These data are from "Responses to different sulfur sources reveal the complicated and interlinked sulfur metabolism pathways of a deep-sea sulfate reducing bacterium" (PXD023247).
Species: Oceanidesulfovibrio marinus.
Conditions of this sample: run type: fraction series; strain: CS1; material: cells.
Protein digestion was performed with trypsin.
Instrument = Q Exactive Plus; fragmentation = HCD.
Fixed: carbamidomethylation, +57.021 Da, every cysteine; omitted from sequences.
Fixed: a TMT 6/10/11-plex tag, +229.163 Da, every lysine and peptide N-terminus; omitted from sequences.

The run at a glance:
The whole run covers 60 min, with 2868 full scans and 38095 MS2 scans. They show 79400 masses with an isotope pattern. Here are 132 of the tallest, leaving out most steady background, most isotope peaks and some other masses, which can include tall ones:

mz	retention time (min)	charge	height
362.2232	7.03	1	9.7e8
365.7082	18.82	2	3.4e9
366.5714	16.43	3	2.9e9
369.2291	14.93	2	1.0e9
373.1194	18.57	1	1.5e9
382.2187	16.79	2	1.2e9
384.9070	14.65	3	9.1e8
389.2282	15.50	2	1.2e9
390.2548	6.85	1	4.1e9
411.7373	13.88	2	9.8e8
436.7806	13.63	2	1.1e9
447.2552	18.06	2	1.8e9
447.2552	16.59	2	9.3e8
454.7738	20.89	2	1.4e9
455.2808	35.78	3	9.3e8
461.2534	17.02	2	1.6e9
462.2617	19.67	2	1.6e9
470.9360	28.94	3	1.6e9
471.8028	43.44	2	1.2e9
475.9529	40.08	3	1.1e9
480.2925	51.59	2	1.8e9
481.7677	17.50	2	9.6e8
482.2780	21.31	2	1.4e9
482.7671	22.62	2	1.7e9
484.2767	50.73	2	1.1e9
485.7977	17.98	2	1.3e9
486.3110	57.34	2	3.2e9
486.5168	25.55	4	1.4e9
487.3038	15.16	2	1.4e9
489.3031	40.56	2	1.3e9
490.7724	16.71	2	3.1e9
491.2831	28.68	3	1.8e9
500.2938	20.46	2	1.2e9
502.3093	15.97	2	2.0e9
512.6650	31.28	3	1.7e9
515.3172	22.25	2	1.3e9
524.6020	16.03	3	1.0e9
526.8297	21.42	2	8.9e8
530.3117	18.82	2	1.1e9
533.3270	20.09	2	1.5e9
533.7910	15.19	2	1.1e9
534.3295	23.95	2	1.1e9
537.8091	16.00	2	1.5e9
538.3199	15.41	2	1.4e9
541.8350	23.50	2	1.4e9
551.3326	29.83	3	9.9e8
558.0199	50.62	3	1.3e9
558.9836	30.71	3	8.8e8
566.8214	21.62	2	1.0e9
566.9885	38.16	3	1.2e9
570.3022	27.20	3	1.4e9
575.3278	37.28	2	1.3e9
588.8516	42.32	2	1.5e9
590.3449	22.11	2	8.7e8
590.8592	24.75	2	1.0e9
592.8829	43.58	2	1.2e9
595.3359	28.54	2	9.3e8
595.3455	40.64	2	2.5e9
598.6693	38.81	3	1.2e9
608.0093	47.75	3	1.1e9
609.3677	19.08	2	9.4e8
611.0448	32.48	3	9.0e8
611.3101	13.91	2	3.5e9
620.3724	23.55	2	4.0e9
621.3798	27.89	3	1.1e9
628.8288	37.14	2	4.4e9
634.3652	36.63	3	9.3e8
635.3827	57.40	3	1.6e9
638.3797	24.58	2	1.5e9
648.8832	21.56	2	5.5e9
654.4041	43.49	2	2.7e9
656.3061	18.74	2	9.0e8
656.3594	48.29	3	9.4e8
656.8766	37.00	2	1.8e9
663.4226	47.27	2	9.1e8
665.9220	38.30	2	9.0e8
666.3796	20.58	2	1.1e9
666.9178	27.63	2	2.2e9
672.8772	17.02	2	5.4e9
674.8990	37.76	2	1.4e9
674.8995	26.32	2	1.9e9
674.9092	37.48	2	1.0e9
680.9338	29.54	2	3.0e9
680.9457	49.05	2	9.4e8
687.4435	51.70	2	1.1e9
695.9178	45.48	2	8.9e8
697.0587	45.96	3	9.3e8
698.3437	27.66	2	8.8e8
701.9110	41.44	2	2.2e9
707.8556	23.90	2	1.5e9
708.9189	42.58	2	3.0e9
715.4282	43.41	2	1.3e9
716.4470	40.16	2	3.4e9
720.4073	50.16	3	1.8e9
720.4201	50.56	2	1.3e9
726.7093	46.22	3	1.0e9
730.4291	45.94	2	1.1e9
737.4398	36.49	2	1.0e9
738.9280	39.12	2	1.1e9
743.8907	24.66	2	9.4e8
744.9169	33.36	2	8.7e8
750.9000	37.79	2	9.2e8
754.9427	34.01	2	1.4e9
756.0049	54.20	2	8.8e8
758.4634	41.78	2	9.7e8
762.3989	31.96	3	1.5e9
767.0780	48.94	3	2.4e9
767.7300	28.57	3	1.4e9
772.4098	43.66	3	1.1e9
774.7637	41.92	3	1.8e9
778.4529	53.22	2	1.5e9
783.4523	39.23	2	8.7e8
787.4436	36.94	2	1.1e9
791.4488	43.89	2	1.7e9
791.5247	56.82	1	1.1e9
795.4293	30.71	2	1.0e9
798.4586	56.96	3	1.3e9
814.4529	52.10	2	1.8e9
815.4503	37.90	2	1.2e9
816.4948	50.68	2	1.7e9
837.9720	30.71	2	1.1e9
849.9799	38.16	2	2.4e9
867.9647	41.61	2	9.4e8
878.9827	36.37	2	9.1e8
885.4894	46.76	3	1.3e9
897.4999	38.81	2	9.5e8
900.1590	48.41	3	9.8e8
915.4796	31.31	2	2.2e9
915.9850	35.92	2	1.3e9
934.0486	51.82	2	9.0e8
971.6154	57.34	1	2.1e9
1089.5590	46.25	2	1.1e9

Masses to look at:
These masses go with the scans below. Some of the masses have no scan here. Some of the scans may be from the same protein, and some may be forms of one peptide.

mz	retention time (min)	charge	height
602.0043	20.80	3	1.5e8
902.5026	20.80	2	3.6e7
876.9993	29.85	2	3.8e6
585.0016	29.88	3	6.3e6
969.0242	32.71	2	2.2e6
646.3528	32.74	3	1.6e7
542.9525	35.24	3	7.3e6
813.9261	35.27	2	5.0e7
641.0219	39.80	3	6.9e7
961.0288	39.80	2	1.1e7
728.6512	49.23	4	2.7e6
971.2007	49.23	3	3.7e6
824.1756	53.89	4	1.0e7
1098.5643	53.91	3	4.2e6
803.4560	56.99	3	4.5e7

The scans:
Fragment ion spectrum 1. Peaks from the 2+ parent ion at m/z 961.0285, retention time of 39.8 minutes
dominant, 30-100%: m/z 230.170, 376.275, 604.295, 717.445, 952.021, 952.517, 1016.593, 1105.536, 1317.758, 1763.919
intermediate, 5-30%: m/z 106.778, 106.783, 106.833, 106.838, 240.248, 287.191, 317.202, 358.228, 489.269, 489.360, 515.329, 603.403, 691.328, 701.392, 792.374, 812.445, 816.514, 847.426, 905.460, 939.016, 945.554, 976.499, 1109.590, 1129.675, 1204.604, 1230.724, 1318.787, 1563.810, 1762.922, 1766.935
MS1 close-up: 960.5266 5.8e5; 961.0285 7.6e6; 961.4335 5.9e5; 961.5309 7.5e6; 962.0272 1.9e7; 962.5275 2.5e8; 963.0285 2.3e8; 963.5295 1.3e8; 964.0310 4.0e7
Peptide candidates:
1. GAMDSTIAEVNNLK: 0.99
Marked peaks: intact tag at 230.17, b1 at 287.19, b2 at 358.23, y1 at 376.28, b3 at 489.27, y2 at 489.36, y3 at 603.40, b4 at 604.30, b5 at 691.33, y4 at 717.45, b6 at 792.37, y5 at 816.51, b7 at 905.46, y6 at 945.55, p-H2O 2+ at 952.02, p-NH3 2+ at 952.52, b8 at 976.50, y7 at 1016.59, b9 at 1105.54, y8 at 1129.68, b10 at 1204.60, y9 at 1230.72, y10 at 1317.76, y12 at 1563.81

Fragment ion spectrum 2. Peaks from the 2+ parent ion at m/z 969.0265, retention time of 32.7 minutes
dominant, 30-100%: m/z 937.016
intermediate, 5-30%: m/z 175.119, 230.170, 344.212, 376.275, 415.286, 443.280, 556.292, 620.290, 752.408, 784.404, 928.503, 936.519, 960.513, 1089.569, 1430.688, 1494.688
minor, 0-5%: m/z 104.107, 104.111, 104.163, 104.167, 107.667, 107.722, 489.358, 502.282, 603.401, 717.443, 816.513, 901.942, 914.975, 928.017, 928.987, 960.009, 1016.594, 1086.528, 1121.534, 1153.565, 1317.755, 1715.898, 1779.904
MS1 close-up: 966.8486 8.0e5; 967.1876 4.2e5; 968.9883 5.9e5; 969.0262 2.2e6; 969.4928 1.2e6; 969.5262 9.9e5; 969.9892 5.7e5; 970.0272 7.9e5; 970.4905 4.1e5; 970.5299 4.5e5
Compared with scan 1, this peptide measures about 16.00 Da heavier. The peaks in common include scan 1's y1, y2, y3, y4, y5, y7 and y10. Moved by the same mass: that scan's b4 to 620.29, b9 to 1121.53.
Peptide candidates:
1. GAM[+15.9949]DSTIAEVNNLK: 0.99
Marked peaks: intact tag at 230.17, y1 at 376.28, y2 at 489.36, b4-CH4SO at 556.29, y3 at 603.40, b4 at 620.29, y4 at 717.44, y5 at 816.51, p-H2O 2+ at 960.01, p-NH3 2+ at 960.51, y7 at 1016.59, b9 at 1121.53, y10 at 1317.76
Likely also present: NVPEDSNTPTFAM[+15.9949]LR (2+), giving y1 at 175.12, b2 at 443.28, b5 at 784.40, b8 at 1086.53, y10 at 1153.57, y13 at 1494.69

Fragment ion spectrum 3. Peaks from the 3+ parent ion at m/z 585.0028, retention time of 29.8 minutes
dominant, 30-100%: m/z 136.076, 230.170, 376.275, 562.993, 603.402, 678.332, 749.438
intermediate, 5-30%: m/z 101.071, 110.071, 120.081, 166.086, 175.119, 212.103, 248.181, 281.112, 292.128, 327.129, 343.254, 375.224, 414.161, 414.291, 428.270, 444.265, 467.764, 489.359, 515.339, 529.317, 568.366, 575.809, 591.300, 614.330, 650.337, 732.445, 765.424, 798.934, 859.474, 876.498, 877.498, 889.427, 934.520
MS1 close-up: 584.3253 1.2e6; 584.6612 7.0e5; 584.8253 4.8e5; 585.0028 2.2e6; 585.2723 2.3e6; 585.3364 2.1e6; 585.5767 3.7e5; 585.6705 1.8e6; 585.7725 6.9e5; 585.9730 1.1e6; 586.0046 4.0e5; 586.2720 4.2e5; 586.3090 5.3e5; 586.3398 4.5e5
Peptide candidates:
1. IATAYQGSENIK: 0.99
Marked peaks: imm. Q at 101.07, imm. Y at 136.08, intact tag at 230.17, internal YQ at 292.13, b1 at 343.25, y1 at 376.28, b2 at 414.29, y2 at 489.36, b3 at 515.34, b4-H2O at 568.37, y3 at 603.40, y4 at 732.45, b5 at 749.44, y6 at 876.50, b6 at 877.50, b7 at 934.52

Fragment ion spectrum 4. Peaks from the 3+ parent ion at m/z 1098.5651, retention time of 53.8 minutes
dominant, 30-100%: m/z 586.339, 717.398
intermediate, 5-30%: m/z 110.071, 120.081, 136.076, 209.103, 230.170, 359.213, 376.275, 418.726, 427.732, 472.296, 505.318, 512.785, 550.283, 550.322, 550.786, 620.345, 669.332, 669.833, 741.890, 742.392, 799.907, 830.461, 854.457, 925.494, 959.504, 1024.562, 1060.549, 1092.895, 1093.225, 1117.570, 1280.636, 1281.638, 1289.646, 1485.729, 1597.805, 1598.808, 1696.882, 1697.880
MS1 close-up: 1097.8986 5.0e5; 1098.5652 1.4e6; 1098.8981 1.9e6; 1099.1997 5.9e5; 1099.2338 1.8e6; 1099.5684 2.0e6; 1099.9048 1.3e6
Peptide candidates:
1. EINPFETGYGFLVDNSGSIVAHPDEK: 0.99
Marked peaks: imm. H at 110.07, imm. F at 120.08, imm. Y at 136.08, internal AH at 209.10, intact tag at 230.17, b1 at 359.21, y1 at 376.28, y5-H2O 2+ at 418.73, y5 2+ at 427.73, b2 at 472.30, y2 at 505.32, y7 2+ at 512.79, b3 at 586.34, y3 at 620.35, y4 at 717.40, y12 2+ at 741.89, y12 2+ 13C at 742.39, b5 at 830.46, y5 at 854.46, y6 at 925.49, b6 at 959.50, y7 at 1024.56, b7 at 1060.55, p-NH3 3+ at 1092.90, p-NH3 3+ 13C at 1093.23, b8 at 1117.57, b9 at 1280.64, b9 13C at 1281.64, b12 at 1597.81, b12 13C at 1598.81, b13 at 1696.88, b13 13C at 1697.88

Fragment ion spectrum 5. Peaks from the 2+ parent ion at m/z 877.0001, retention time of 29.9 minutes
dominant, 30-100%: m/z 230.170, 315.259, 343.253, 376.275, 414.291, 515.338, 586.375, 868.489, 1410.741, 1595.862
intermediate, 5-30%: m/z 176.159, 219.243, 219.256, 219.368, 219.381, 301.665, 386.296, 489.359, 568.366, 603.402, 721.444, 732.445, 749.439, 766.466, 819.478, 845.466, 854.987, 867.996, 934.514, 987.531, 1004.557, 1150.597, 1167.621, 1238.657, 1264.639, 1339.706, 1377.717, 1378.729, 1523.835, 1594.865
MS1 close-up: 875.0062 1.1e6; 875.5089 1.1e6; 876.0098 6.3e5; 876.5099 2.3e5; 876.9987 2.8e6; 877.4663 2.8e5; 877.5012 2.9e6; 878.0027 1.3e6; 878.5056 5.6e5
Same neutral mass as scan 3, at another charge and at about the same time. Recurring here: scan 3's b2, b3, b5, b7, y1, y2, y3 and y4.
Peptide candidates:
1. IATAYQGSENIK: 0.99
Marked peaks: intact tag at 230.17, a1 at 315.26, b1 at 343.25, y1 at 376.28, a2 at 386.30, b2 at 414.29, y2 at 489.36, b3 at 515.34, b4-H2O at 568.37, b4 at 586.38, y3 at 603.40, a5 at 721.44, y4 at 732.45, b5 at 749.44, y5 at 819.48, p-H2O 2+ at 868.00, p-NH3 2+ at 868.49, b7 at 934.51, y7-NH3 at 987.53, y7 at 1004.56, b9 at 1150.60, y8 at 1167.62, y9 at 1238.66, b10 at 1264.64, y10 at 1339.71, b11 at 1377.72, b11 13C at 1378.73, y11 at 1410.74

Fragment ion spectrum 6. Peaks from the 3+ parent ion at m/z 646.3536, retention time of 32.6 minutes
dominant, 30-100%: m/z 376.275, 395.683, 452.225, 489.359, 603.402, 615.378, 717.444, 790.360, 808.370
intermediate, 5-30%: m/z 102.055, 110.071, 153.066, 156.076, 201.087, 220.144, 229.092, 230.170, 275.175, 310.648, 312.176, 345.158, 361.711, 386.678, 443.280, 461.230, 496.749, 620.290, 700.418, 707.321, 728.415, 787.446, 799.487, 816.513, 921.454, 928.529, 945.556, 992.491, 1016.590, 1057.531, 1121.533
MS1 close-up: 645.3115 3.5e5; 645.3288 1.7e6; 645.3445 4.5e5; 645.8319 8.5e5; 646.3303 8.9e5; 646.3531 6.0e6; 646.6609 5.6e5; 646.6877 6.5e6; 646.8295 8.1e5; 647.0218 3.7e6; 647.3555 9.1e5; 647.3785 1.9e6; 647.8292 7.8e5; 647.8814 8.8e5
Same neutral mass as scan 2, in a different charge state and at about the same time. Recurring here: that scan's b4, b9, y1, y2, y3, y4, y5 and y7.
Peptide candidates:
1. GAM[+15.9949]DSTIAEVNNLK: 0.99
Marked peaks: imm. E at 102.06, internal AE at 201.09, internal NN at 229.09, intact tag at 230.17, y1 at 376.28, y2 at 489.36, y3 at 603.40, b4 at 620.29, y4-NH3 at 700.42, b5 at 707.32, y4 at 717.44, b6-H2O at 790.36, y5-NH3 at 799.49, b6 at 808.37, y5 at 816.51, b7 at 921.45, y6-NH3 at 928.53, y6 at 945.56, b8 at 992.49, y7 at 1016.59, b9-CH4SO at 1057.53, b9 at 1121.53

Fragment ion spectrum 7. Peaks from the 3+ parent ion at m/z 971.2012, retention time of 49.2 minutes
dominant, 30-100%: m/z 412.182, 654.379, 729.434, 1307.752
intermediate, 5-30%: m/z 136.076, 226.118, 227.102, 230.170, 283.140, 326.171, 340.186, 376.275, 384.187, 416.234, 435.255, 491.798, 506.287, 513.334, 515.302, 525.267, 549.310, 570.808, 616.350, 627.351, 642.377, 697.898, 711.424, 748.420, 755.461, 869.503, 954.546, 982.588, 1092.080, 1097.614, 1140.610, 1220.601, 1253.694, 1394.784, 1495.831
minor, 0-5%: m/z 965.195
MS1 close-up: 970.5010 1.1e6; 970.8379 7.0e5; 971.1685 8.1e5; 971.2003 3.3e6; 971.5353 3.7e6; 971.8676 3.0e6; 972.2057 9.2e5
Peptide candidates:
1. DAVTLPQGELYTSPLDLNIEHK: 0.99
Marked peaks: imm. Y at 136.08, internal PQ at 226.12, intact tag at 230.17, internal PQG at 283.14, internal PLD at 326.17, y1 at 376.28, internal PQGE at 412.18, b2 at 416.23, y5 2+ at 435.26, y6 2+ at 491.80, y2 at 513.33, b3 at 515.30, internal PQGEL at 525.27, y7 2+ at 549.31, b4 at 616.35, y3 at 642.38, y9 2+ at 654.38, y10 2+ at 697.90, b5-H2O at 711.42, b5 at 729.43, y11 2+ at 748.42, y4 at 755.46, y5 at 869.50, b7 at 954.55, p-H2O 3+ at 965.20, y6 at 982.59, y17 2+ at 1092.08, y7 at 1097.61, b9 at 1140.61, b10 at 1253.69, y9 at 1307.75, y10 at 1394.78, y11 at 1495.83

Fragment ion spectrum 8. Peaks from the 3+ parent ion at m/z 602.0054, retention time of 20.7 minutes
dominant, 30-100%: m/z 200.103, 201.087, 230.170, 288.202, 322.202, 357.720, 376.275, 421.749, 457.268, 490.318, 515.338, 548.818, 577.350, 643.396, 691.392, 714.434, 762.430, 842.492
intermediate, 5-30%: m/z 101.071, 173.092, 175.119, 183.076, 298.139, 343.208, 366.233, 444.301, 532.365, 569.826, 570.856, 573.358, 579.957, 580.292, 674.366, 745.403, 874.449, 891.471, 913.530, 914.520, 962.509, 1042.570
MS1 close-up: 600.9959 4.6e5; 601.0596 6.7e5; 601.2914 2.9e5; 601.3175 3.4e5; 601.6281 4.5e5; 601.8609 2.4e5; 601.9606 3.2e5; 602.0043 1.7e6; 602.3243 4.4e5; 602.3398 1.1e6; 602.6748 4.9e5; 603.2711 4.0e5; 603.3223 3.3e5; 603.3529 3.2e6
Peptide candidates:
1. TLAQAQAEANSNK: 0.99
Marked peaks: imm. Q at 101.07, internal AE-CO at 173.09, internal AE-H2O at 183.08, internal AQ at 200.10, internal AE at 201.09, intact tag at 230.17, y1 at 376.28, b2 at 444.30, y2 at 490.32, b3 at 515.34, y3 at 577.35, b4 at 643.40, y4-NH3 at 674.37, y4 at 691.39, b5 at 714.43, y5-NH3 at 745.40, y5 at 762.43, b6 at 842.49, y6-NH3 at 874.45, y6 at 891.47, b7 at 913.53, y7 at 962.51, b8 at 1042.57

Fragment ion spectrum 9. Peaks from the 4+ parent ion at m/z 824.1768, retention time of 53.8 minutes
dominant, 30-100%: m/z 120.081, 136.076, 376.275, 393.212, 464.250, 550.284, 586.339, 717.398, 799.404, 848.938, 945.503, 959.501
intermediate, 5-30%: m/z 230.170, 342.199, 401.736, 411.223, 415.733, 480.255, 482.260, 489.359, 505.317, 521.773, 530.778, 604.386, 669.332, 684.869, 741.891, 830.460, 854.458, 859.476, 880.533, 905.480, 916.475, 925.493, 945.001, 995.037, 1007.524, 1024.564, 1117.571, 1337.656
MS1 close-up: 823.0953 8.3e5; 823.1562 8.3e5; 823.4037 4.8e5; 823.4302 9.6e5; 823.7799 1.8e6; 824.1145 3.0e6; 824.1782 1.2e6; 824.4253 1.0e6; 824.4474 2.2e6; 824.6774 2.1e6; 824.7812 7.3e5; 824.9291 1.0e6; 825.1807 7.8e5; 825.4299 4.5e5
The same neutral mass as scan 4, at another charge and at about the same time. Shared peaks include that scan's b8, y1, y2, y4, y5, y6, y7 and y12 2+.
Peptide candidates:
1. EINPFETGYGFLVDNSGSIVAHPDEK: 0.99
Marked peaks: imm. F at 120.08, imm. Y at 136.08, intact tag at 230.17, y1 at 376.28, y2 at 505.32, b3 at 586.34, y11 2+ at 684.87, y4 at 717.40, y12 2+ at 741.89, y13 2+ at 799.40, b5 at 830.46, y14 2+ at 848.94, y5 at 854.46, y15 2+ at 905.48, y6 at 925.49, b6 at 959.50, y17 2+ at 1007.52, y7 at 1024.56, b8 at 1117.57, b10 at 1337.66

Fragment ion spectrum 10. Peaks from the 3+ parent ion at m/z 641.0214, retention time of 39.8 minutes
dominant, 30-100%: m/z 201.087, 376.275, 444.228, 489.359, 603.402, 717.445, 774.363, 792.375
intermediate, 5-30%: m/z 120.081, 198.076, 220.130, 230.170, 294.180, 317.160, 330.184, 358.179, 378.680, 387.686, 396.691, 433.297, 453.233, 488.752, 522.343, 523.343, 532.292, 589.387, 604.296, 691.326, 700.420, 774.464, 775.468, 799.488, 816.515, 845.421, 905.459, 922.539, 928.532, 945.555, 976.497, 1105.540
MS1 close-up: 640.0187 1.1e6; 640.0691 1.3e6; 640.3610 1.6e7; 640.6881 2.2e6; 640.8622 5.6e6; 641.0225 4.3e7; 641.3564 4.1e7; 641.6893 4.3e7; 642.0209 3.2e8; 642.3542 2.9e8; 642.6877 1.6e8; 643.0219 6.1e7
Same neutral mass as scan 1, at another charge and at about the same time. Shared peaks include scan 1's b8, b9, y1, y2, y3, y4, y5 and y6.
Peptide candidates:
1. GAMDSTIAEVNNLK: 0.99
Marked peaks: internal AE at 201.09, intact tag at 230.17, y1 at 376.28, y2 at 489.36, y3 at 603.40, b4 at 604.30, b5 at 691.33, y4-NH3 at 700.42, y4 at 717.45, b6-H2O at 774.36, b6 at 792.38, y5-NH3 at 799.49, y5 at 816.52, b7 at 905.46, y6-NH3 at 928.53, y6 at 945.56, b8 at 976.50, b9 at 1105.54

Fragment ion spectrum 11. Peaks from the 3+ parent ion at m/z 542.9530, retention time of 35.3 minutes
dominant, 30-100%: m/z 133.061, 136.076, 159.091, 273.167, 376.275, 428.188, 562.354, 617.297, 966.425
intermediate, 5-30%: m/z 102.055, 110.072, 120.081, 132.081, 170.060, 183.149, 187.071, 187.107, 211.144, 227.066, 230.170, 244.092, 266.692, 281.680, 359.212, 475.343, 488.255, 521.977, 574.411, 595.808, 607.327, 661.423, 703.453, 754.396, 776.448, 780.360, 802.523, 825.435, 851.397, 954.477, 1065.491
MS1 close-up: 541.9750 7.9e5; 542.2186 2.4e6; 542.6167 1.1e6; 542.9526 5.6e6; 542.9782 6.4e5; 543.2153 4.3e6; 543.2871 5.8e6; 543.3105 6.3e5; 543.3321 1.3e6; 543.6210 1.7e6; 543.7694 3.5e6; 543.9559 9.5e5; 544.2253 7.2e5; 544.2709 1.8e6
Peptide candidates:
1. EEEYADVWK: 0.99
Marked peaks: imm. E at 102.06, imm. Y at 136.08, imm. W at 159.09, internal AD at 187.07, intact tag at 230.17, y2-NH3 2+ at 273.17, y2 2+ at 281.68, b1 at 359.21, y1 at 376.28, b2 at 488.26, y2 at 562.35, b3 at 617.30, y3 at 661.42, y4 at 776.45, b4 at 780.36, b5 at 851.40, b6 at 966.43, b7 at 1065.49

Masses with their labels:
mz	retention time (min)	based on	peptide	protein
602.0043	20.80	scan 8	TLAQAQAEANSNK	HAMP domain-containing protein (A0ABX6NJH4)
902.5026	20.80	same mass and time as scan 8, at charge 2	TLAQAQAEANSNK	HAMP domain-containing protein (A0ABX6NJH4)
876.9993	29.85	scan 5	IATAYQGSENIK	HAMP domain-containing protein (A0ABX6NJH4)
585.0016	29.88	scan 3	IATAYQGSENIK	HAMP domain-containing protein (A0ABX6NJH4)
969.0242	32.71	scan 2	GAM[+15.9949]DSTIAEVNNLK	HAMP domain-containing protein (A0ABX6NJH4)
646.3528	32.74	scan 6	GAM[+15.9949]DSTIAEVNNLK	HAMP domain-containing protein (A0ABX6NJH4)
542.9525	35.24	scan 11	EEEYADVWK	HAMP domain-containing protein (A0ABX6NJH4)
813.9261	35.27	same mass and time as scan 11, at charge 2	EEEYADVWK	HAMP domain-containing protein (A0ABX6NJH4)
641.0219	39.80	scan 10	GAMDSTIAEVNNLK	HAMP domain-containing protein (A0ABX6NJH4)
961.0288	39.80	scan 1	GAMDSTIAEVNNLK	HAMP domain-containing protein (A0ABX6NJH4)
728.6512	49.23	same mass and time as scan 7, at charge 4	DAVTLPQGELYTSPLDLNIEHK	histidine kinase (A0ABX6NDM7)
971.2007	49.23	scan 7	DAVTLPQGELYTSPLDLNIEHK	histidine kinase (A0ABX6NDM7)
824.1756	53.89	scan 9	EINPFETGYGFLVDNSGSIVAHPDEK	HAMP domain-containing protein (A0ABX6NJH4)
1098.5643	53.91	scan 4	EINPFETGYGFLVDNSGSIVAHPDEK	HAMP domain-containing protein (A0ABX6NJH4)
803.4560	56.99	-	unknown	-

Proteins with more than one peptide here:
- Scans 1, 2, 3, 4, 5, 6, 8, 9, 10 and 11: 5 peptides of HAMP domain-containing protein (E8L03_16170, A0ABX6NJH4). These scans cover residues 45-57, 121-129, 143-154, 216-241 and 516-529 of its 715 residues.